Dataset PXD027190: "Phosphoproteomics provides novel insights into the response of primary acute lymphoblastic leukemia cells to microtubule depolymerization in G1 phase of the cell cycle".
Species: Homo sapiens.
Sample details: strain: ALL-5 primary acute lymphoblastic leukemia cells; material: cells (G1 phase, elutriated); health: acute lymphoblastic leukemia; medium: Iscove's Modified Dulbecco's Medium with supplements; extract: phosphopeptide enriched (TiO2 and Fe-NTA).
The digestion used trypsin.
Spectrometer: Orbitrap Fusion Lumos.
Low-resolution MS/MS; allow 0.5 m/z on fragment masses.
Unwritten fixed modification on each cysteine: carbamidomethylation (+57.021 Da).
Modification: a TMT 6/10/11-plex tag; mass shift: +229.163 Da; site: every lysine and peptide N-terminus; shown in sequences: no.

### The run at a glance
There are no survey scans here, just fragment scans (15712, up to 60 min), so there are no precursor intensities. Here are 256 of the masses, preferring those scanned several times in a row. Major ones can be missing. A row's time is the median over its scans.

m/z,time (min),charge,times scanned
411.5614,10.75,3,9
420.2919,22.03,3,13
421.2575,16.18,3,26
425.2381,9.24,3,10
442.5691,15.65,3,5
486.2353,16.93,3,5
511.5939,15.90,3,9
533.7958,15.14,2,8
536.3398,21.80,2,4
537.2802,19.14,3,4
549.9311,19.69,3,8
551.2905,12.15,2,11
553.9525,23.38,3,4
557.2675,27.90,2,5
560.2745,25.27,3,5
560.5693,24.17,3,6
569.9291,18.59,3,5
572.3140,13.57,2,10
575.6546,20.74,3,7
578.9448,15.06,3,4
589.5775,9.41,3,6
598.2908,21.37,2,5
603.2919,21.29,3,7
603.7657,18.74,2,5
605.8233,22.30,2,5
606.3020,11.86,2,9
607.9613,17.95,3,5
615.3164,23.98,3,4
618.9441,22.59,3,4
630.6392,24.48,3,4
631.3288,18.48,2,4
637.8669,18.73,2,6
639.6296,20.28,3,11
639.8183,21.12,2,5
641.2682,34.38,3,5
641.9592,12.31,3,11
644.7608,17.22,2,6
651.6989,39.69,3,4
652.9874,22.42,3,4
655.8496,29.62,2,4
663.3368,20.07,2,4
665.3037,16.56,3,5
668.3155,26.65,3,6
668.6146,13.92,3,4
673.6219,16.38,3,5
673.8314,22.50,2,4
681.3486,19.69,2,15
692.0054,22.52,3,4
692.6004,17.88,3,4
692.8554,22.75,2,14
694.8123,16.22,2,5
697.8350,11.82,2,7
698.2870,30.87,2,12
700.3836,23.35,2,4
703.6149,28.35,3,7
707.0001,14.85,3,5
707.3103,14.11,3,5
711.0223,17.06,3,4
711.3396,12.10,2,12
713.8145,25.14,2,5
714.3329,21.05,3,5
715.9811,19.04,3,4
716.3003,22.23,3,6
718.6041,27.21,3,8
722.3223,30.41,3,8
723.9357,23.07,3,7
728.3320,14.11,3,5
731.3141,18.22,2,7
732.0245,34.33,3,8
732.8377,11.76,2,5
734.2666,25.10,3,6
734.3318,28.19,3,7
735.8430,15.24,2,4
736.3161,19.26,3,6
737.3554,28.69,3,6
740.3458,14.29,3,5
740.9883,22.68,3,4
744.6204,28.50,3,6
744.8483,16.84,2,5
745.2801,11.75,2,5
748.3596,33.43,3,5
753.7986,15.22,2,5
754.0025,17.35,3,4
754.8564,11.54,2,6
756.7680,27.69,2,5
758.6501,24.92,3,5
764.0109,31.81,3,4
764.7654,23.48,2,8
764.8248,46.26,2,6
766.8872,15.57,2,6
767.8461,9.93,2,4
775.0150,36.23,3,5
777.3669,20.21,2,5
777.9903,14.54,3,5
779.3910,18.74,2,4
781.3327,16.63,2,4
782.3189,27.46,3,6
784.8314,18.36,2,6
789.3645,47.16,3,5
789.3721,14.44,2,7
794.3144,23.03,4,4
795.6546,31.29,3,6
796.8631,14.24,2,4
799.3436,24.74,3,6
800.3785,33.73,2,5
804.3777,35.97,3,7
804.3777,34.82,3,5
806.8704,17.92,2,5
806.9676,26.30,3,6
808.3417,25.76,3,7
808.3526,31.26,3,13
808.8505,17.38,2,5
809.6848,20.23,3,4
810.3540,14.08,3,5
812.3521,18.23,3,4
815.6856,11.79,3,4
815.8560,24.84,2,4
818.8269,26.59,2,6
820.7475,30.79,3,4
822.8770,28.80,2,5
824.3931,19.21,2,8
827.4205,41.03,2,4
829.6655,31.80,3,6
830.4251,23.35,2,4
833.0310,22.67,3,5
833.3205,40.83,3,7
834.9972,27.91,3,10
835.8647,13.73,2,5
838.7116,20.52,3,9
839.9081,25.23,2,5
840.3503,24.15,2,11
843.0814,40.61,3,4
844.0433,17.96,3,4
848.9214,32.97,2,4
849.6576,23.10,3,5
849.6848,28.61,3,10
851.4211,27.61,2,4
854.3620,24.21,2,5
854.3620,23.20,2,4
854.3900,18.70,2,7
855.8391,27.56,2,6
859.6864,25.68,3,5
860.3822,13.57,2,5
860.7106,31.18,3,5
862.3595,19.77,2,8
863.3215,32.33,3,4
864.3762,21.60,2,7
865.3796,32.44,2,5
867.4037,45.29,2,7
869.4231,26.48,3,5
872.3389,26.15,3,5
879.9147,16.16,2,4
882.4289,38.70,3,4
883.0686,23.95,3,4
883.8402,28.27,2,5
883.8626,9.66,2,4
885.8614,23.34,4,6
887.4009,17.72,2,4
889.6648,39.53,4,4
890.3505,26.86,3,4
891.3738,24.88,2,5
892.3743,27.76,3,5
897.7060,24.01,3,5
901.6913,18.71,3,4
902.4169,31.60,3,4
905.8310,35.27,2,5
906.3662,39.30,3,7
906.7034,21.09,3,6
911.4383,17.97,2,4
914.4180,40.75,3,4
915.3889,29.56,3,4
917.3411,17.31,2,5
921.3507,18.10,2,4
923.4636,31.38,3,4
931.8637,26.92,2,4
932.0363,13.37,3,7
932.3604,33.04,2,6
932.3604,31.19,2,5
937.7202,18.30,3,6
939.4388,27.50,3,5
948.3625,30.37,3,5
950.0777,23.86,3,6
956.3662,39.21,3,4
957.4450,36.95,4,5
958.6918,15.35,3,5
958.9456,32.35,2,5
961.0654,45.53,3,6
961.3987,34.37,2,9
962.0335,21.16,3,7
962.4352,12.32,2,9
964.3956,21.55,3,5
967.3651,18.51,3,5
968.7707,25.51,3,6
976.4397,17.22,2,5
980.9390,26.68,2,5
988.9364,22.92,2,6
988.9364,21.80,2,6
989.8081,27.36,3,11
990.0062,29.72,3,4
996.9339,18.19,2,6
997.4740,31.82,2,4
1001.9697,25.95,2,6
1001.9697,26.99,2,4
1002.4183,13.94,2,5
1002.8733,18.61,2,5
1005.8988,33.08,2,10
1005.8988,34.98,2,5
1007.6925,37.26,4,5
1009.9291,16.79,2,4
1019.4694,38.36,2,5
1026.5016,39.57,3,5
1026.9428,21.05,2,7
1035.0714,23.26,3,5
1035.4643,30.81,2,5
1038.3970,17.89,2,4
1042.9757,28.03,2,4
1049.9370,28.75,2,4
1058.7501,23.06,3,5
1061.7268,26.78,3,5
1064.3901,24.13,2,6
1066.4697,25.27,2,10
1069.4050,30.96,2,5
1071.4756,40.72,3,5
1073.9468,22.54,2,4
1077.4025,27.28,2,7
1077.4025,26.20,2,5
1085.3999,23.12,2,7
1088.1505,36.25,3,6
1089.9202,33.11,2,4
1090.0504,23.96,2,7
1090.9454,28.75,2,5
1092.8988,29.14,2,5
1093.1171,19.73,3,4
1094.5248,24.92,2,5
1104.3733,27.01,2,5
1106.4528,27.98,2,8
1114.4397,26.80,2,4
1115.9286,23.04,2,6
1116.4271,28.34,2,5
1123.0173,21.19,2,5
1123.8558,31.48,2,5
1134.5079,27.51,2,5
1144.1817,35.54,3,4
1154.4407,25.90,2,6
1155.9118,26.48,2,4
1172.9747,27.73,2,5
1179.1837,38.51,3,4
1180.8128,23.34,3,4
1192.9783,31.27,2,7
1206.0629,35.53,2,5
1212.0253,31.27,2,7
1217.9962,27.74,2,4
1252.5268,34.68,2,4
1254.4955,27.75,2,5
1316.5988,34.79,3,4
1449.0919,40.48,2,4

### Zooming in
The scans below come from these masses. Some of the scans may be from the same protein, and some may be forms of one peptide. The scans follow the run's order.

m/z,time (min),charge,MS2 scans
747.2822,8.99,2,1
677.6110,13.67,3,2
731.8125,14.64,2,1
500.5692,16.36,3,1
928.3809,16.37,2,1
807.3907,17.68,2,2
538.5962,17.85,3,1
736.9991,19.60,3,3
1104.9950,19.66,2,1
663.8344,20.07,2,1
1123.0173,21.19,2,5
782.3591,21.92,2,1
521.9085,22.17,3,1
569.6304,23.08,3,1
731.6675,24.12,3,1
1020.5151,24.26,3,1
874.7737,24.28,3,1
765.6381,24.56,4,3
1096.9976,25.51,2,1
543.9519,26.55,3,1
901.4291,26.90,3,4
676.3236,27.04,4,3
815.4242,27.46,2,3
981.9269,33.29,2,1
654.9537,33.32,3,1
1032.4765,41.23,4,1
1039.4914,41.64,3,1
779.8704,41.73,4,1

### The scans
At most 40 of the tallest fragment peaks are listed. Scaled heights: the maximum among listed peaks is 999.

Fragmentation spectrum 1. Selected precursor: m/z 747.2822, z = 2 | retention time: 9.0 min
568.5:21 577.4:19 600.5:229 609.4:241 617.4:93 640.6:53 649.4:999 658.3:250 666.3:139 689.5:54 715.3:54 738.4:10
Labelled peaks: -
Ranking:
1) S[+79.9663]RS[+79.9663]M[+15.9949]S[+79.9663]RER, low

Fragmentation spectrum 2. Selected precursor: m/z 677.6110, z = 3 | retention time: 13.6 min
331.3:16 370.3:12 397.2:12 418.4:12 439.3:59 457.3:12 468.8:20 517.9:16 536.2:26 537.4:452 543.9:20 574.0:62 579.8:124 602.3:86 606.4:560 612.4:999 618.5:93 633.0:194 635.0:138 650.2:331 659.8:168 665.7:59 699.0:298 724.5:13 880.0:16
Labelled peaks:
m/z 370.3: b2-98
m/z 537.4: b3-98
m/z 635.0: b3
m/z 650.2: y12^2 or y13-98^2
m/z 699.0: y13^2
Ranking:
1) S[+79.9663]AS[+79.9663]PPPATSSS[+79.9663]SSSRR, very low
2) S[+79.9663]AS[+79.9663]PPPATSSSSSS[+79.9663]RR, very low
3) S[+79.9663]AS[+79.9663]PPPATSSSS[+79.9663]SSRR, very low
4) S[+79.9663]AS[+79.9663]PPPATSSSSS[+79.9663]SRR, very low

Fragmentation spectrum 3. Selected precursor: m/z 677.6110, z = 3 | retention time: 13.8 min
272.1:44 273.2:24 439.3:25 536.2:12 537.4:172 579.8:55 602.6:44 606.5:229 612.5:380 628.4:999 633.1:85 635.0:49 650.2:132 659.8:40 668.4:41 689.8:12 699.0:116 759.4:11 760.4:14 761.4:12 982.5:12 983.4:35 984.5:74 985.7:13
Labelled peaks:
m/z 537.4: b3-98
m/z 635.0: b3
m/z 650.2: y12^2 or y13-98^2
m/z 699.0: y13^2
m/z 759.4: y6
Ranking:
1) S[+79.9663]AS[+79.9663]PPPATSSSSSS[+79.9663]RR, very low
2) S[+79.9663]AS[+79.9663]PPPATSSSSS[+79.9663]SRR, very low
3) S[+79.9663]AS[+79.9663]PPPATSSSS[+79.9663]SSRR, very low
4) S[+79.9663]AS[+79.9663]PPPATSSS[+79.9663]SSSRR, very low

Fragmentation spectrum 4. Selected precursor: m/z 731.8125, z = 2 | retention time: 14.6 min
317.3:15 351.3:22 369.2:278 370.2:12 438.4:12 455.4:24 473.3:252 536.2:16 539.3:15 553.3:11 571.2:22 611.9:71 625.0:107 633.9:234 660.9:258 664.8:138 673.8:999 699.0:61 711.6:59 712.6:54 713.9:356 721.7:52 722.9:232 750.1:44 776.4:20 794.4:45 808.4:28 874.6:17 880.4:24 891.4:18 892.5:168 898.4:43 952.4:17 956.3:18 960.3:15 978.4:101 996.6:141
Labelled peaks:
m/z 351.3: y3-18
m/z 369.2: y3
m/z 370.2: y3 13C
m/z 473.3: b3-98
m/z 536.2: y4
m/z 539.3: y5-98
m/z 571.2: b3
m/z 722.9: p-18^2
m/z 794.4: y8-98
m/z 808.4: b6-18
m/z 892.5: y8
m/z 996.6: b8-98
Ranking:
1) SSS[+79.9663]PASTS[+79.9663]PPR, medium
2) SS[+79.9663]SPASTS[+79.9663]PPR, very low
3) S[+79.9663]SSPASTS[+79.9663]PPR, very low

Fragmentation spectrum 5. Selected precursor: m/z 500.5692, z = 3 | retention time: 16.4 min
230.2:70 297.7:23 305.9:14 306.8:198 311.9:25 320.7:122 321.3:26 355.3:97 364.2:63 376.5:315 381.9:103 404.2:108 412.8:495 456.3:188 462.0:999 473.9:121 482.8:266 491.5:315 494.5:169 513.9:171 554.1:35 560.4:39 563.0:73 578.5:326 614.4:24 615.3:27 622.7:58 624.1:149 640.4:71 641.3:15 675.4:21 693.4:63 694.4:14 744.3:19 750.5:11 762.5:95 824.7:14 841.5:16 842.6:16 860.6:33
Labelled peaks:
m/z 320.7: b3^2
m/z 355.3: b4-98^2
m/z 376.5: y1
m/z 381.9: y5-98^2
m/z 404.2: b4^2
m/z 412.8: b5-98^2
m/z 456.3: b6-98^2
m/z 462.0: b5^2
m/z 491.5: y2
m/z 513.9: b7-98^2
m/z 554.1: b7-18^2
m/z 560.4: y3-18
m/z 563.0: b7^2
m/z 578.5: y3
m/z 640.4: b3
m/z 641.3: b3 13C
m/z 693.4: y4
m/z 694.4: y4 13C
m/z 762.5: y5-98
m/z 860.6: y5
Ranking:
1) WSHS[+79.9663]DSDK, fairly high
2) WS[+79.9663]HSDSDK, very low

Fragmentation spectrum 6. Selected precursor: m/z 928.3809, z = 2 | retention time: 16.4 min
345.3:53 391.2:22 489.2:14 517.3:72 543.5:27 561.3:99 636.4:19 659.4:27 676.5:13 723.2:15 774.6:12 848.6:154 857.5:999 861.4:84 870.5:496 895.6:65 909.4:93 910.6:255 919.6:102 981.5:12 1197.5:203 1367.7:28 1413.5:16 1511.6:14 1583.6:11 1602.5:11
Labelled peaks:
m/z 345.3: b1
m/z 391.2: y3
m/z 561.3: y5-98
m/z 636.4: b4
m/z 659.4: y5
m/z 676.5: y6-98
m/z 919.6: p-18^2
m/z 981.5: b8
m/z 1197.5: b10
m/z 1413.5: y14-98
m/z 1583.6: b14-98
Ranking:
1) DSGFSSGNTDTS[+79.9663]SER, medium
2) DSGFSSGNTDTSS[+79.9663]ER, very low
3) DSGFSSGNTDT[+79.9663]SSER, very low

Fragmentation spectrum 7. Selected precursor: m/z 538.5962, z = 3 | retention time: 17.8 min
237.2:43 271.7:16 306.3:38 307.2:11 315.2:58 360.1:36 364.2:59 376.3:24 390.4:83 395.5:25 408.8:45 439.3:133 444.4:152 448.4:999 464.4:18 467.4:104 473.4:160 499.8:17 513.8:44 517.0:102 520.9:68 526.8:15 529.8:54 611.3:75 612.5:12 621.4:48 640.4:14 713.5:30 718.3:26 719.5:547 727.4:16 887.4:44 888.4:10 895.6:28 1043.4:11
Labelled peaks:
m/z 237.2: y2^2
m/z 315.2: y4-98^2
m/z 376.3: y1
m/z 395.5: b7-98^2
m/z 408.8: b6^2
m/z 444.4: b7^2
m/z 448.4: y6^2
m/z 473.4: y2
m/z 621.4: b5-98
m/z 640.4: y3
m/z 719.5: b5
m/z 727.4: y4
m/z 887.4: b7
m/z 888.4: b7 13C
m/z 895.6: y6
Ranking:
1) GPS[+79.9663]PAPASS[+79.9663]PK, high

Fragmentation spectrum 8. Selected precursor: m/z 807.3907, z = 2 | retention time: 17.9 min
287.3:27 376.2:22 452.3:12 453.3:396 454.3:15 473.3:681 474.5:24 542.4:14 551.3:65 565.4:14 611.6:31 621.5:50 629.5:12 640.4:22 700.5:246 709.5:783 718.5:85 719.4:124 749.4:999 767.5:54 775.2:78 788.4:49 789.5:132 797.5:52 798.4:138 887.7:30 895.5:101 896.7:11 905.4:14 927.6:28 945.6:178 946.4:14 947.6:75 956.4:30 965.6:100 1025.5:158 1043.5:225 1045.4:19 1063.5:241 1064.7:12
The same neutral mass as scan 7, at another charge and at about the same time. Recurring here: that scan's b5, y1, y2, y3 and y6.
Labelled peaks:
m/z 287.3: b1
m/z 376.2: y1
m/z 453.3: b3-98
m/z 454.3: b3-98 13C
m/z 473.3: y2
m/z 474.5: y2 13C
m/z 542.4: y3-98
m/z 551.3: b3
m/z 621.5: b5-98
m/z 629.5: y4-98
m/z 640.4: y3
m/z 700.5: y5-98
m/z 718.5: b6-98
m/z 719.4: b5
m/z 788.4: a6
m/z 789.5: b7-98
m/z 797.5: y6-98
m/z 895.5: y6
m/z 896.7: y6 13C
m/z 956.4: b8-18
m/z 965.6: y8-98
m/z 1043.5: b9-98
m/z 1063.5: y8
Ranking:
1) GPS[+79.9663]PAPASS[+79.9663]PK, high

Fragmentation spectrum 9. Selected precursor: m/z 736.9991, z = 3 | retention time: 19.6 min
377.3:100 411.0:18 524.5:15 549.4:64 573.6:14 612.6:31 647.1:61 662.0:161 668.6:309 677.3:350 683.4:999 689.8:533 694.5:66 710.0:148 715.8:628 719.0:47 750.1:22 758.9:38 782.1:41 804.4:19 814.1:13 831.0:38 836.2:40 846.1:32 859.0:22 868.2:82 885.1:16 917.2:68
Labelled peaks:
m/z 377.3: y3
m/z 549.4: y5
m/z 694.5: y12-18^2
m/z 782.1: b12-98^2
m/z 804.4: b5
m/z 831.0: b12^2
m/z 868.2: b14-98^2
m/z 917.2: b14^2
Ranking:
1) AM[+15.9949]LDQLM[+15.9949]GTS[+79.9663]RDGDTTR, medium
2) AM[+15.9949]LDQLM[+15.9949]GT[+79.9663]SRDGDTTR, very low

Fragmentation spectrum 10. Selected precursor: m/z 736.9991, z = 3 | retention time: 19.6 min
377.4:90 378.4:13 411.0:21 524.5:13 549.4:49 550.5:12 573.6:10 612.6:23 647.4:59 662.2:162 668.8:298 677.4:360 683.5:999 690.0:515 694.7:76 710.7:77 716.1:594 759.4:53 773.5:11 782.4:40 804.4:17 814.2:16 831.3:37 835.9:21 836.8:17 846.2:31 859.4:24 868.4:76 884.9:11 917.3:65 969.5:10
Labelled peaks:
m/z 377.4: y3
m/z 378.4: y3 13C
m/z 411.0: y7^2
m/z 549.4: y5
m/z 550.5: y5 13C
m/z 782.4: b12-98^2
m/z 831.3: b12^2
m/z 859.4: b13^2
m/z 868.4: b14-98^2
Ranking:
1) AM[+15.9949]LDQLM[+15.9949]GTS[+79.9663]RDGDTTR, medium
2) AM[+15.9949]LDQLM[+15.9949]GT[+79.9663]SRDGDTTR, very low

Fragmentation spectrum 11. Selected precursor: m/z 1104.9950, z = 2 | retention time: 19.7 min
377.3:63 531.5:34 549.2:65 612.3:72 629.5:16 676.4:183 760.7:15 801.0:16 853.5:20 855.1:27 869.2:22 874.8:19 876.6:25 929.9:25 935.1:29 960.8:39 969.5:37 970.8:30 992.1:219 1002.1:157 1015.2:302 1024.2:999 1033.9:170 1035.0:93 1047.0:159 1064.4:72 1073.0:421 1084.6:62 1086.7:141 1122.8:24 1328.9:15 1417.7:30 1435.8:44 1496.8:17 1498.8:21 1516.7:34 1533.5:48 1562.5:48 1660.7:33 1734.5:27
Labelled peaks:
m/z 377.3: y3
m/z 549.2: y5
m/z 676.4: b4
m/z 1064.4: b7
m/z 1435.8: y13-98
m/z 1516.7: y13-17
m/z 1533.5: y13
m/z 1562.5: b12-98
m/z 1660.7: b12
Ranking:
1) AM[+15.9949]LDQLM[+15.9949]GTS[+79.9663]RDGDTTR, medium
2) AM[+15.9949]LDQLM[+15.9949]GT[+79.9663]SRDGDTTR, very low

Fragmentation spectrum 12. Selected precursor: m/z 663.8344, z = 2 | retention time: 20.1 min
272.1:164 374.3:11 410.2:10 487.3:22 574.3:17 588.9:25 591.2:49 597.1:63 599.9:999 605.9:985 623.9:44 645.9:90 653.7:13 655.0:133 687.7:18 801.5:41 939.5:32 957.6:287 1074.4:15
Labelled peaks:
m/z 272.1: y2
m/z 374.3: b2
m/z 487.3: b3
m/z 574.3: b4
m/z 655.0: p-18^2
m/z 801.5: b6
m/z 957.6: b8-98
Ranking:
1) GSISLNSS[+79.9663]PR, fairly high
2) GSISLNS[+79.9663]SPR, very low

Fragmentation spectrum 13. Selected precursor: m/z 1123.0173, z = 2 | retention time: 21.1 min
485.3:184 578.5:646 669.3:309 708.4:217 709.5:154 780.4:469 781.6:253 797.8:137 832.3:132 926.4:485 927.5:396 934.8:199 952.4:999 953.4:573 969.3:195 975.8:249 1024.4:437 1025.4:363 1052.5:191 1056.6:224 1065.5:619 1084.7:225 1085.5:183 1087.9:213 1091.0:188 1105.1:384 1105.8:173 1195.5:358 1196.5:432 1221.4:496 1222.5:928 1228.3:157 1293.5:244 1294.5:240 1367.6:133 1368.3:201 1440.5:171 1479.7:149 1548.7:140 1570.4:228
Labelled peaks:
m/z 578.5: y3
m/z 669.3: b5-98
m/z 780.4: y5
m/z 926.4: b8-98
m/z 952.4: y7
m/z 953.4: y7 13C
m/z 1024.4: b8
m/z 1025.4: b8 13C
m/z 1195.5: b11-98
m/z 1221.4: y10
m/z 1293.5: b11
m/z 1294.5: b11 13C
m/z 1367.6: b13-98
Ranking:
1) AGLES[+79.9663]GAEPGDGDSDTTK, fairly high

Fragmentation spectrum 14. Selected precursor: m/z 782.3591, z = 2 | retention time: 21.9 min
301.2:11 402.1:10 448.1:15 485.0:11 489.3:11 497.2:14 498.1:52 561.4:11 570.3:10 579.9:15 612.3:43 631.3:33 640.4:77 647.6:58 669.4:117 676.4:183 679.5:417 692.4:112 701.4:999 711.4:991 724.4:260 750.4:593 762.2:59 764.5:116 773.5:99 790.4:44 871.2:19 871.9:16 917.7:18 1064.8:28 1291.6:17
Labelled peaks:
m/z 647.6: y5
m/z 676.4: b4
m/z 773.5: p-18^2
m/z 790.4: y7-98
m/z 917.7: b6
m/z 1064.8: b7
Ranking:
1) AM[+15.9949]LDQLM[+15.9949]GTS[+79.9663]R, medium
2) AM[+15.9949]LDQLM[+15.9949]GT[+79.9663]SR, very low

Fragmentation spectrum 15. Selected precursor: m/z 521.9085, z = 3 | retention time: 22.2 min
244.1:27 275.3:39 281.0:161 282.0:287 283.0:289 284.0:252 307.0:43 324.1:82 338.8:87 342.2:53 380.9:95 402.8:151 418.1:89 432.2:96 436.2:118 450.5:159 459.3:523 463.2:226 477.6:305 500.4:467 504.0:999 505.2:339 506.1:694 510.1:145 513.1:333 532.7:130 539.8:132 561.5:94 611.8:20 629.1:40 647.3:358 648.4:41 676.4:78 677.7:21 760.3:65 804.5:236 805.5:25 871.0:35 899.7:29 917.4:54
Labelled peaks:
m/z 244.1: y2-98
m/z 275.3: y5-98^2
m/z 324.1: y5^2 or y2-18
m/z 338.8: b4^2
m/z 342.2: y2
m/z 380.9: y6^2
m/z 402.8: b5^2
m/z 450.5: b6-18^2
m/z 459.3: b6^2
m/z 500.4: y4
m/z 510.1: y9-98^2
m/z 532.7: b7^2
m/z 561.5: b3 or b8^2
m/z 647.3: y5
m/z 648.4: y5 13C
m/z 676.4: b4
m/z 760.3: y6
m/z 804.5: b5
m/z 805.5: b5 13C
m/z 899.7: b6-18
m/z 917.4: b6
Ranking:
1) AM[+15.9949]LDQLM[+15.9949]GTS[+79.9663]R, high

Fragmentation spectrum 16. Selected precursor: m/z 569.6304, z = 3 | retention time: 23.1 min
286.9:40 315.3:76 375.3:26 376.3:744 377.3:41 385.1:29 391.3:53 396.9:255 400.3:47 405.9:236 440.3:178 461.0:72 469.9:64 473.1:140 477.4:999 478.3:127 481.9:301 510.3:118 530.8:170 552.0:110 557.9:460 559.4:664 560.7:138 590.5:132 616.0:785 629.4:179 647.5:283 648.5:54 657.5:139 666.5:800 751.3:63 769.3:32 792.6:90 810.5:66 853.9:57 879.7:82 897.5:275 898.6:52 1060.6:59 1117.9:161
Labelled peaks:
m/z 376.3: y1 or a2
m/z 385.1: b5^2
m/z 396.9: y5-18^2
m/z 400.3: b6-98^2
m/z 405.9: y5^2
m/z 440.3: b6-18^2
m/z 461.0: y6-18^2
m/z 469.9: y6^2
m/z 477.4: y2
m/z 478.3: y2 13C
m/z 481.9: b7-98^2
m/z 510.3: b8-98^2
m/z 530.8: b7^2
m/z 559.4: b8^2
m/z 590.5: y3
m/z 616.0: b9^2
m/z 629.4: y4-18
m/z 647.5: y4
m/z 648.5: y4 13C
m/z 657.5: b10-18^2
m/z 666.5: b10^2
m/z 751.3: b5-18
m/z 769.3: b5
m/z 792.6: y5-18
m/z 810.5: y5
m/z 897.5: b6
m/z 898.6: b6 13C
m/z 1060.6: b7
Ranking:
1) SSS[+79.9663]PTQYGLTK, low
2) SS[+79.9663]SPTQYGLTK, very low
3) S[+79.9663]SSPTQYGLTK, very low

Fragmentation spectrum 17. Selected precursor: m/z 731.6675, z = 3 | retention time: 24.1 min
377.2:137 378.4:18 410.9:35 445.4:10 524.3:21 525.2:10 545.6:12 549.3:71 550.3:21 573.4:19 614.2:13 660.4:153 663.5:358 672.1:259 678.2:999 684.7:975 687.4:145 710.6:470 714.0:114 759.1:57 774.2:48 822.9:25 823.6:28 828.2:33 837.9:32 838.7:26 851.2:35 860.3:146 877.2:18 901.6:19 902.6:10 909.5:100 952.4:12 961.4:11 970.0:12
Labelled peaks:
m/z 377.2: y3
m/z 410.9: y7^2
m/z 524.3: y10-98^2
m/z 549.3: y5
m/z 550.3: y5 13C
m/z 660.4: b4
m/z 678.2: b10-18^2
m/z 687.4: b10^2
m/z 774.2: b12-98^2
m/z 822.9: b12^2
m/z 860.3: b14-98^2
Ranking:
1) AMLDQLM[+15.9949]GTS[+79.9663]RDGDTTR, medium
2) AMLDQLM[+15.9949]GT[+79.9663]SRDGDTTR, very low

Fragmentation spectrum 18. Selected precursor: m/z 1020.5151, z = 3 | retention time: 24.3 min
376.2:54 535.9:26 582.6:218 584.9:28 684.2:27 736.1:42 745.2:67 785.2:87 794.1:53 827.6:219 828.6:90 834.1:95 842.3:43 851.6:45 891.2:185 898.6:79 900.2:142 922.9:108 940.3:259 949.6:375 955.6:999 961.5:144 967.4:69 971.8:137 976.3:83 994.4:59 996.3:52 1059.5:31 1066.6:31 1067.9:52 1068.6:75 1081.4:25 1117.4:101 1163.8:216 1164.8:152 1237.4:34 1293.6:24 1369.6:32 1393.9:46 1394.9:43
Labelled peaks:
m/z 376.2: y1
m/z 535.9: b5-98^2
m/z 582.6: y9^2
m/z 584.9: b5^2
m/z 794.1: b9^2
m/z 827.6: y5
m/z 828.6: y5 13C
m/z 898.6: y6
m/z 900.2: b11-98^2
m/z 940.3: b11-18^2 or b11-17^2
m/z 1066.6: y8
m/z 1067.9: b15-98^2
m/z 1081.4: b14^2
m/z 1117.4: b15^2
m/z 1163.8: y9
m/z 1164.8: y9 13C
m/z 1293.6: b19-98^2
Ranking:
1) KRES[+79.9663]ESESDET[+79.9663]PPAAPQLIK, very low
2) KRES[+79.9663]ES[+79.9663]ESDETPPAAPQLIK, very low
3) KRES[+79.9663]ESES[+79.9663]DETPPAAPQLIK, very low
4) KRESESES[+79.9663]DET[+79.9663]PPAAPQLIK, very low

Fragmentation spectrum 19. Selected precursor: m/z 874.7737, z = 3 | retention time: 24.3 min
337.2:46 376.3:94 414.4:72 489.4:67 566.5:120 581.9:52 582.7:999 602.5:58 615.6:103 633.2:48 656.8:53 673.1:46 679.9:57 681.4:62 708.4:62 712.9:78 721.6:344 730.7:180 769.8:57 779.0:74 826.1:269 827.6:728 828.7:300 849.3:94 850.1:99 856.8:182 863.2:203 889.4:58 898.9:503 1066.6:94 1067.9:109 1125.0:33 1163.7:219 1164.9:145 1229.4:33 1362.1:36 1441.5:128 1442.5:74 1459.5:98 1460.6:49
Labelled peaks:
m/z 376.3: y1
m/z 414.4: y5^2
m/z 489.4: y2
m/z 566.5: b8-98^2
m/z 582.7: y9^2
m/z 602.5: y3
m/z 615.6: b8^2
m/z 633.2: y10^2
m/z 679.9: b9^2
m/z 681.4: b10-98^2
m/z 721.6: b10-18^2
m/z 730.7: b10^2 or y4
m/z 769.8: b11-18^2
m/z 827.6: y5
m/z 828.7: y5 13C
m/z 849.3: b14-98^2
m/z 863.2: b13^2
m/z 889.4: b14-18^2
m/z 898.9: b14^2
m/z 1066.6: y8
m/z 1067.9: b17^2
m/z 1163.7: y9
m/z 1164.9: y9 13C
m/z 1229.4: b8
m/z 1441.5: b10-18
m/z 1459.5: b10
m/z 1460.6: b10 13C
Ranking:
1) RESESES[+79.9663]DETPPAAPQLIK, medium
2) RESES[+79.9663]ESDETPPAAPQLIK, very low
3) RES[+79.9663]ESESDETPPAAPQLIK, very low

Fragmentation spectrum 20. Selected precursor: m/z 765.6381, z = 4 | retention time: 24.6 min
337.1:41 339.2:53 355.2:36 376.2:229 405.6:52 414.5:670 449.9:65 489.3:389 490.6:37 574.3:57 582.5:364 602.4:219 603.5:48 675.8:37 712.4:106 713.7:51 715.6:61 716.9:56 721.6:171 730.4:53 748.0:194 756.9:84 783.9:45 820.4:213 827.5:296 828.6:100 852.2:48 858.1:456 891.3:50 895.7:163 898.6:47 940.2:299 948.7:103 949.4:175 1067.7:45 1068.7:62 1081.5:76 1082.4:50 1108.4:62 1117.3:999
Labelled peaks:
m/z 376.2: y1
m/z 414.5: y5^2
m/z 449.9: y6^2
m/z 489.3: y2
m/z 582.5: y9^2
m/z 602.4: y3
m/z 603.5: y3 13C
m/z 712.4: y4-18 or b15-98^3
m/z 715.6: a2
m/z 721.6: b14^3
m/z 730.4: y4
m/z 820.4: b17^3
m/z 827.5: y5
m/z 828.6: y5 13C
m/z 858.1: b18^3 or b10^2
m/z 895.7: b19^3
m/z 898.6: y6
m/z 940.2: b11-18^2 or b11-17^2
m/z 948.7: b12-98^2 or b11^2
m/z 1081.5: b14^2
m/z 1117.3: b15^2
Ranking:
1) KRESESES[+79.9663]DET[+79.9663]PPAAPQLIK, very low
2) KRESES[+79.9663]ESDET[+79.9663]PPAAPQLIK, very low
3) KRES[+79.9663]ESESDET[+79.9663]PPAAPQLIK, very low
4) KRESES[+79.9663]ES[+79.9663]DETPPAAPQLIK, very low

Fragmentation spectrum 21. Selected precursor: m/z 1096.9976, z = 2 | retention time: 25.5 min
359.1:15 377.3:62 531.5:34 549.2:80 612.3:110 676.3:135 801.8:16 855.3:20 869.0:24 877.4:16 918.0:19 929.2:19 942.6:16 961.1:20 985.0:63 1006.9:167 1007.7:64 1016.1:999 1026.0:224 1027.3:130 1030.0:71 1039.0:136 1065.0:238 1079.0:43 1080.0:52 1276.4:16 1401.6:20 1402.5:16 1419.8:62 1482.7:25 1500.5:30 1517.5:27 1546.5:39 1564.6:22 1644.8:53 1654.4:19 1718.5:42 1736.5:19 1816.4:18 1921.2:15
Labelled peaks:
m/z 377.3: y3
m/z 549.2: y5
m/z 676.3: b4
m/z 1419.8: y13-98
m/z 1500.5: y13-17
m/z 1517.5: y13
m/z 1546.5: b12-98
m/z 1644.8: b12
Ranking:
1) AM[+15.9949]LDQLMGTS[+79.9663]RDGDTTR, low
2) AM[+15.9949]LDQLMGT[+79.9663]SRDGDTTR, very low
3) AM[+15.9949]LDQLMGTSRDGDTT[+79.9663]R, very low

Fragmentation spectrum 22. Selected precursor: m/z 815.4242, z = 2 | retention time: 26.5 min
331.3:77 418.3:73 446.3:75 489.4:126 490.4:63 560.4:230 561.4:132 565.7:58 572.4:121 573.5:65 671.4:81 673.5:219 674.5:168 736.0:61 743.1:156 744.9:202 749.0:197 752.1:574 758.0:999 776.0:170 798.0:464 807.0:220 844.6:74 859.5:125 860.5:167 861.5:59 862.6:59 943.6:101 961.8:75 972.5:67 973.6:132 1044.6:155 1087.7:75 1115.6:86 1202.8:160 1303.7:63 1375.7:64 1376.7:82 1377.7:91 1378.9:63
Labelled peaks:
m/z 331.3: b1
m/z 418.3: b2
m/z 446.3: y4
m/z 489.4: b3
m/z 560.4: b4
m/z 572.4: y6-98
m/z 671.4: y7-98
m/z 673.5: b5
m/z 844.6: b7-17
m/z 859.5: y9-98
m/z 972.5: y10-98
Ranking:
1) TSAALSTVGS[+79.9663]AISR, medium
2) TSAALSTVGSAIS[+79.9663]R, very low

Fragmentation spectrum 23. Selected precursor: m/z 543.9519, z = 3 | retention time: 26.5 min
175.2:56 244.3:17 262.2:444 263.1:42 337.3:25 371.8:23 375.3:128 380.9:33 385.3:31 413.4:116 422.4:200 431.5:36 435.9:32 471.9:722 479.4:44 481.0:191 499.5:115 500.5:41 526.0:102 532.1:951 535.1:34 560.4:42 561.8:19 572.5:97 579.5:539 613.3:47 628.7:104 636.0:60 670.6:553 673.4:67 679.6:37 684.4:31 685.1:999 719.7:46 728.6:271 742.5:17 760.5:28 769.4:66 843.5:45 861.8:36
Labelled peaks:
m/z 175.2: y1
m/z 262.2: y2
m/z 375.3: y3
m/z 385.3: y7^2
m/z 422.4: b7-18^2
m/z 431.5: b7^2
m/z 435.9: y8^2
m/z 471.9: b8-18^2
m/z 479.4: y9^2
m/z 481.0: b8^2
m/z 560.4: b4
m/z 572.5: y6-98
m/z 579.5: b11-98^2
m/z 613.3: y5
m/z 628.7: b11^2
m/z 636.0: b12-98^2
m/z 673.4: b5
m/z 679.6: b13-98^2
m/z 685.1: b12^2
m/z 728.6: b13^2
m/z 742.5: b6-18
m/z 760.5: b6
m/z 769.4: y7
m/z 843.5: b7-18
Ranking:
1) TSAALSTVGS[+79.9663]AISR, fairly high

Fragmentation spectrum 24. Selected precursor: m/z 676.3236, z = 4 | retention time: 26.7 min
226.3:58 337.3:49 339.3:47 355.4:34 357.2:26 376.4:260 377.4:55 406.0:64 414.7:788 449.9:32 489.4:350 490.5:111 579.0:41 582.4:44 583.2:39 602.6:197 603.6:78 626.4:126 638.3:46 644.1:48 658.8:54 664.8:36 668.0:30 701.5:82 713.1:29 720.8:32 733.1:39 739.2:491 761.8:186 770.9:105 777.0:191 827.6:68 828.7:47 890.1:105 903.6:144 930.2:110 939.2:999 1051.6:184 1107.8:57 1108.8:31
Labelled peaks:
m/z 357.2: b4-98^2
m/z 376.4: y1
m/z 377.4: y1 13C
m/z 414.7: y5^2
m/z 489.4: y2
m/z 490.5: y2 13C
m/z 582.4: y9^2
m/z 602.6: y3
m/z 603.6: y3 13C
m/z 827.6: y5
m/z 828.7: y5 13C
m/z 1107.8: b17^2
Ranking:
1) RES[+79.9663]ESESDET[+79.9663]PPAAPQLIK, low
2) RES[+79.9663]ESES[+79.9663]DETPPAAPQLIK, very low
3) RESESES[+79.9663]DET[+79.9663]PPAAPQLIK, very low
4) RES[+79.9663]ES[+79.9663]ESDETPPAAPQLIK, very low

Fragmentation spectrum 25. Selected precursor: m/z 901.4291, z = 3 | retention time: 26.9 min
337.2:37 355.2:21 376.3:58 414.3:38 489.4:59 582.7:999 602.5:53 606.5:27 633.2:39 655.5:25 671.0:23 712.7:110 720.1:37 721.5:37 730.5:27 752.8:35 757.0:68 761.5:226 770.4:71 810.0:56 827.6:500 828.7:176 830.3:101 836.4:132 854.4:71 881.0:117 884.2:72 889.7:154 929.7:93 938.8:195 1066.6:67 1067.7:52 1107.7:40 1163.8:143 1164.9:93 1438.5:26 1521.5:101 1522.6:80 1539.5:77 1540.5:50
Labelled peaks:
m/z 376.3: y1
m/z 414.3: y5^2
m/z 489.4: y2
m/z 582.7: y9^2
m/z 602.5: y3
m/z 606.5: b8-98^2
m/z 633.2: y10^2
m/z 655.5: b8^2
m/z 671.0: b9-98^2
m/z 720.1: b9^2
m/z 721.5: b10-98^2
m/z 730.5: y4
m/z 761.5: b10-18^2
m/z 810.0: b11-18^2
m/z 827.6: y5
m/z 828.7: y5 13C
m/z 889.7: b14-98^2
m/z 929.7: b14-18^2 or b14-17^2
m/z 938.8: b14^2
m/z 1066.6: y8
m/z 1067.7: y8 13C
m/z 1107.7: b17^2
m/z 1163.8: y9
m/z 1164.9: y9 13C
m/z 1438.5: b9
m/z 1521.5: b10-18
m/z 1522.6: b10-18 13C
m/z 1539.5: b10
m/z 1540.5: b10 13C
Ranking:
1) RESES[+79.9663]ES[+79.9663]DETPPAAPQLIK, low
2) RES[+79.9663]ESES[+79.9663]DETPPAAPQLIK, low
3) RES[+79.9663]ES[+79.9663]ESDETPPAAPQLIK, very low

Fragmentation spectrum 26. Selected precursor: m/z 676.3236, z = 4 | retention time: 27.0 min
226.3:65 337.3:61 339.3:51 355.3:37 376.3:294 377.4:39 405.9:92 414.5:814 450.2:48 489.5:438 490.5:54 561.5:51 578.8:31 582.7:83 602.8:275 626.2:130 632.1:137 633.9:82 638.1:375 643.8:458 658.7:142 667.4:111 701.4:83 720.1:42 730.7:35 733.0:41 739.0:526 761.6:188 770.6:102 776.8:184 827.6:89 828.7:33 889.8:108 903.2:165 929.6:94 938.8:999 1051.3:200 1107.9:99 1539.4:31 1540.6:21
Labelled peaks:
m/z 376.3: y1
m/z 377.4: y1 13C
m/z 414.5: y5^2
m/z 450.2: y6^2
m/z 489.5: y2
m/z 490.5: y2 13C
m/z 582.7: y9^2
m/z 730.7: y4
m/z 761.6: b10-18^2
m/z 770.6: b10^2
m/z 827.6: y5
m/z 828.7: y5 13C
m/z 889.8: b14-98^2
m/z 903.2: b13^2
m/z 929.6: b14-18^2 or b6-18
m/z 938.8: b14^2
m/z 1051.3: y16^2 or b16^2
m/z 1107.9: b17^2
Ranking:
1) RESESES[+79.9663]DET[+79.9663]PPAAPQLIK, very low
2) RES[+79.9663]ESES[+79.9663]DETPPAAPQLIK, very low
3) RES[+79.9663]ES[+79.9663]ESDETPPAAPQLIK, very low
4) RES[+79.9663]ESESDET[+79.9663]PPAAPQLIK, very low

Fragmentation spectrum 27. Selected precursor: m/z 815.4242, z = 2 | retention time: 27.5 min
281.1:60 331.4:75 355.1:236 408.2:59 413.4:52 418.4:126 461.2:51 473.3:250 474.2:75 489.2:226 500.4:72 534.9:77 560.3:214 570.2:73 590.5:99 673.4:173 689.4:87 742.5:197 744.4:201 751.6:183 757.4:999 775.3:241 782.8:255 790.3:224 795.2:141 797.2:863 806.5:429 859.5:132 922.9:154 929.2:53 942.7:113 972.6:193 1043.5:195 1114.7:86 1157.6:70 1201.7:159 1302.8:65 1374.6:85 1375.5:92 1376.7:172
Labelled peaks:
m/z 331.4: b1
m/z 418.4: b2
m/z 461.2: a3
m/z 489.2: b3
m/z 560.3: b4
m/z 590.5: y6
m/z 673.4: b5
m/z 689.4: y7
m/z 742.5: b6-98
m/z 790.3: y8
m/z 806.5: p-18^2
m/z 859.5: y9-98
m/z 942.7: b8-98
m/z 972.6: y10-98
m/z 1043.5: y11-98
m/z 1114.7: y12-98
m/z 1157.6: b11-98
m/z 1201.7: y13-98
Ranking:
1) TSAALS[+79.9663]TVGSAISR, fairly high
2) TSAALST[+79.9663]VGSAISR, very low

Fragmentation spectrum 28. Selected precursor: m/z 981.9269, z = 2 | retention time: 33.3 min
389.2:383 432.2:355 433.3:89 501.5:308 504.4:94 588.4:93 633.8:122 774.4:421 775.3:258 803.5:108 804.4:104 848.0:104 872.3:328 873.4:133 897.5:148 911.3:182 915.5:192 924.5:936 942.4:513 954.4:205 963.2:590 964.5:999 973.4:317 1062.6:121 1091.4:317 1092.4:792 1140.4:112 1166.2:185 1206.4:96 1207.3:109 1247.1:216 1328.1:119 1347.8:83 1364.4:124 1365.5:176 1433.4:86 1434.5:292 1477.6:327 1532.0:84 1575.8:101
Labelled peaks:
m/z 389.2: y3
m/z 432.2: b2
m/z 433.3: b2 13C
m/z 774.4: b6-98
m/z 775.3: b6-98 13C
m/z 803.5: y6
m/z 872.3: b6
m/z 873.4: b6 13C
m/z 1091.4: y8
m/z 1206.4: y9
m/z 1364.4: y11
m/z 1433.4: y12-98
Ranking:
1) SDS[+79.9663]SADCQWLDTLR, medium
2) SDSS[+79.9663]ADCQWLDTLR, very low
3) S[+79.9663]DSSADCQWLDTLR, very low

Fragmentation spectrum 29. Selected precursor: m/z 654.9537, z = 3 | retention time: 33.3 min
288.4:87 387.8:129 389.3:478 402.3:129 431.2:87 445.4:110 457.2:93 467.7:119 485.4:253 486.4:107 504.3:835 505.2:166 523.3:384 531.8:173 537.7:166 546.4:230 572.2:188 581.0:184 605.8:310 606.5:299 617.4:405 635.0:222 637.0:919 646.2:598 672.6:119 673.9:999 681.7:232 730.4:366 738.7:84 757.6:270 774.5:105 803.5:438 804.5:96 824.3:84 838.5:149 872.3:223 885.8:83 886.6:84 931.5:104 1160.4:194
Labelled peaks:
m/z 288.4: y2
m/z 389.3: y3
m/z 402.3: y6^2
m/z 467.7: b7-98^2
m/z 504.3: y4
m/z 505.2: y4 13C
m/z 531.8: b8-98^2
m/z 546.4: y8^2
m/z 581.0: b8^2
m/z 617.4: y5
m/z 673.9: b9^2
m/z 681.7: b10-98^2
m/z 730.4: b10^2
m/z 738.7: b11-98^2
m/z 757.6: y12-18^2
m/z 803.5: y6
m/z 804.5: y6 13C
m/z 824.3: y13^2
m/z 838.5: b12^2
m/z 872.3: b6
m/z 931.5: y7
m/z 1160.4: b8
Ranking:
1) SDS[+79.9663]SADCQWLDTLR, low
2) SDSS[+79.9663]ADCQWLDTLR, very low
3) S[+79.9663]DSSADCQWLDTLR, very low

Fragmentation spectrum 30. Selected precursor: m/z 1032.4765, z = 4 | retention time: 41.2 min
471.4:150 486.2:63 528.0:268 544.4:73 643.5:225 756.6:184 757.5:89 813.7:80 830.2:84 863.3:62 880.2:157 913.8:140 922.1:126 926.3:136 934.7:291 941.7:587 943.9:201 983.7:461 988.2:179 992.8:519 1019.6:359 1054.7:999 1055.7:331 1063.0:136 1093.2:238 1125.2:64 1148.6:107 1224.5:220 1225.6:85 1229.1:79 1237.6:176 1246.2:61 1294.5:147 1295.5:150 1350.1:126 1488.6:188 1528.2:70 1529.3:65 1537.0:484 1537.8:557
Labelled peaks:
m/z 471.4: b8^2
m/z 528.0: b9^2
m/z 544.4: b4
m/z 643.5: b5
m/z 756.6: b6
m/z 757.5: b6 13C
m/z 813.7: b7
m/z 830.2: y12^2
m/z 863.3: y19^3
m/z 913.8: y13^2 or a8
m/z 922.1: y14-98^2
m/z 941.7: b8
m/z 943.9: y21^3
m/z 992.8: y22^3 or y23-98^3
m/z 1054.7: b9
m/z 1055.7: y7
m/z 1063.0: y24^3
m/z 1093.2: y16^2
m/z 1148.6: y17-18^2
m/z 1224.5: y29^3
m/z 1237.6: y18^2
m/z 1294.5: y19^2
m/z 1488.6: y22^2 or y23-98^2
m/z 1537.0: b25^2 or y23^2
Ranking:
1) LGGSVLGQIPFLQNCEDEDS[+79.9663]DEDDELDSVQHK, low
2) LGGSVLGQIPFLQNCEDEDSDEDDELDS[+79.9663]VQHK, low

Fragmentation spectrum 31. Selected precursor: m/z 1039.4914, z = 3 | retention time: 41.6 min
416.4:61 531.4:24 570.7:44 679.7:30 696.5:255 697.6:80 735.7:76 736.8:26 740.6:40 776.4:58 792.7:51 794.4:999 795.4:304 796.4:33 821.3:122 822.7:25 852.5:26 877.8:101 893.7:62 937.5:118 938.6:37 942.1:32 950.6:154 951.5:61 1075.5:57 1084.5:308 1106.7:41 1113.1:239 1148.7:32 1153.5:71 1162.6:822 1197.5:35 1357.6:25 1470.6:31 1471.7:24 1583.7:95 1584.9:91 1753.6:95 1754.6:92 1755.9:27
Labelled peaks:
m/z 531.4: b3
m/z 696.5: y8-98
m/z 697.6: y8-98 13C
m/z 776.4: y8-18
m/z 794.4: y8
m/z 795.4: y8 13C
m/z 821.3: b13^2
m/z 822.7: b6
m/z 852.5: y10-98
m/z 877.8: b14^2
m/z 893.7: y9
m/z 937.5: b7
m/z 938.6: b7 13C
m/z 942.1: b15^2
m/z 950.6: y10
m/z 1084.5: b18^2
m/z 1106.7: y12
m/z 1197.5: b9
m/z 1357.6: b10
m/z 1470.6: b11
m/z 1471.7: b11 13C
m/z 1583.7: b12
Ranking:
1) DVSGFSDPYCLLGIEQGVGVPGGS[+79.9663]PGSR, fairly high

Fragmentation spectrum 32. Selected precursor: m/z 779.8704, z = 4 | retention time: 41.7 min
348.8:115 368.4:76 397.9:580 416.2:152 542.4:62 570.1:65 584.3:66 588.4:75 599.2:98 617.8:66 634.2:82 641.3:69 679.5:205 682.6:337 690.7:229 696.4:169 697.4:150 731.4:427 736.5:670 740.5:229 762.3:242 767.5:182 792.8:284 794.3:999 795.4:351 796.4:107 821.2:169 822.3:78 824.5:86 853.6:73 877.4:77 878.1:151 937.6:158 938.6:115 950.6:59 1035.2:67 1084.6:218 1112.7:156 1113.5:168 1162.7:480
The same neutral mass as scan 31, at another charge and at about the same time. Shared peaks include scan 31's b7, b13^2, b14^2, y8 and y10.
Labelled peaks:
m/z 348.8: y8-98^2
m/z 368.4: b5^2
m/z 397.9: y8^2
m/z 416.2: y4
m/z 542.4: y6-98
m/z 588.4: b4
m/z 599.2: y7-98
m/z 617.8: y13^2
m/z 679.5: b10^2 or y7-18
m/z 682.6: y14^2
m/z 696.4: y8-98
m/z 767.5: y16^2
m/z 794.3: y8
m/z 795.4: y8 13C
m/z 821.2: b13^2
m/z 877.4: b14^2
m/z 937.6: b7
m/z 938.6: b7 13C
m/z 950.6: y10
m/z 1112.7: b19^2
Ranking:
1) DVSGFSDPYCLLGIEQGVGVPGGS[+79.9663]PGSR, fairly high

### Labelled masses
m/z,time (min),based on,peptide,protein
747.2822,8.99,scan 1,S[+79.9663]RS[+79.9663]M[+15.9949]S[+79.9663]RER (uncertain),"LUC7L2, if the peptide is right"
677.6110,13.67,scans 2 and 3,S[+79.9663]AS[+79.9663]PPPATSSS[+79.9663]SSSRR (only a guess),"SCAF1, if the peptide is right"
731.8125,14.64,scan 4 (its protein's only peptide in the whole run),SSS[+79.9663]PASTS[+79.9663]PPR (site uncertain),TCP11L2 (rests on one peptide)
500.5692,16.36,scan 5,WSHS[+79.9663]DSDK (site uncertain),CIR1
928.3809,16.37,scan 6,DSGFSSGNTDTS[+79.9663]SER (site uncertain),MAP3K20
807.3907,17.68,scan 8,GPS[+79.9663]PAPASS[+79.9663]PK,SCAF1
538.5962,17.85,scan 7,GPS[+79.9663]PAPASS[+79.9663]PK,SCAF1
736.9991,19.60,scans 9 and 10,AM[+15.9949]LDQLM[+15.9949]GTS[+79.9663]RDGDTTR (site uncertain),LUC7L2
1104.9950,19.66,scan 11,AM[+15.9949]LDQLM[+15.9949]GTS[+79.9663]RDGDTTR (site uncertain),LUC7L2
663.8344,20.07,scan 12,GSISLNSS[+79.9663]PR (site uncertain),MAP3K20
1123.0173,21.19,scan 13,AGLES[+79.9663]GAEPGDGDSDTTK,DKC1
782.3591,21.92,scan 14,AM[+15.9949]LDQLM[+15.9949]GTS[+79.9663]R (site uncertain),LUC7L2
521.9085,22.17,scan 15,AM[+15.9949]LDQLM[+15.9949]GTS[+79.9663]R,LUC7L2
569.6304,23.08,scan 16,SSS[+79.9663]PTQYGLTK (site uncertain),MAP3K20
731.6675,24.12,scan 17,AMLDQLM[+15.9949]GTS[+79.9663]RDGDTTR (site uncertain),LUC7L2
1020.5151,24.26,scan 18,KRES[+79.9663]ESESDET[+79.9663]PPAAPQLIK (only a guess),"DKC1, if the peptide is right"
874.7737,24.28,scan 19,RESESES[+79.9663]DETPPAAPQLIK (site uncertain),DKC1
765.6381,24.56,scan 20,KRESESES[+79.9663]DET[+79.9663]PPAAPQLIK (only a guess),"DKC1, if the peptide is right"
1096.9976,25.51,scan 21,AM[+15.9949]LDQLMGTS[+79.9663]RDGDTTR (site uncertain),LUC7L2
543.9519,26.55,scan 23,TSAALSTVGS[+79.9663]AISR,TPD52L2
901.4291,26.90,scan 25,RESES[+79.9663]ES[+79.9663]DETPPAAPQLIK (site uncertain),DKC1
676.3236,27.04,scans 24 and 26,RES[+79.9663]ESESDET[+79.9663]PPAAPQLIK (only a guess),"DKC1, if the peptide is right"
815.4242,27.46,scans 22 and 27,TSAALS[+79.9663]TVGSAISR (site uncertain),TPD52L2
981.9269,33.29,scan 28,SDS[+79.9663]SADCQWLDTLR (site uncertain),MAP3K20
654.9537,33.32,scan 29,SDS[+79.9663]SADCQWLDTLR (site uncertain),MAP3K20
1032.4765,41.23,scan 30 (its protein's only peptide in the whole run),LGGSVLGQIPFLQNCEDEDS[+79.9663]DEDDELDSVQHK (site uncertain),STRN4 (rests on one peptide)
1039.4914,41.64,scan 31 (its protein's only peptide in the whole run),DVSGFSDPYCLLGIEQGVGVPGGS[+79.9663]PGSR,UNC13D (rests on one peptide)
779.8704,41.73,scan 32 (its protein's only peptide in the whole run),DVSGFSDPYCLLGIEQGVGVPGGS[+79.9663]PGSR,UNC13D (rests on one peptide)

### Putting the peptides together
- Scans 6, 12, 16, 28 and 29: 4 peptides of Mitogen-activated protein kinase kinase kinase 20 (MAP3K20, Q9NYL2). These scans cover residues 565-578, 635-645, 656-670 and 684-693 of its 800 residues.
- Scans 9, 10, 11, 14, 15, 17 and 21: 2 peptides of Putative RNA-binding protein Luc7-like 2 (LUC7L2, Q9Y383). These scans cover residues 9-25 of its 392 residues. Scan 1 may belong here too.
- Scans 13, 19 and 25: 2 peptides of H/ACA ribonucleoprotein complex subunit DKC1 (DKC1, O60832). These scans cover residues 449-467 and 481-498 of its 514 residues. Scans 18, 20, 24 and 26 may belong here too.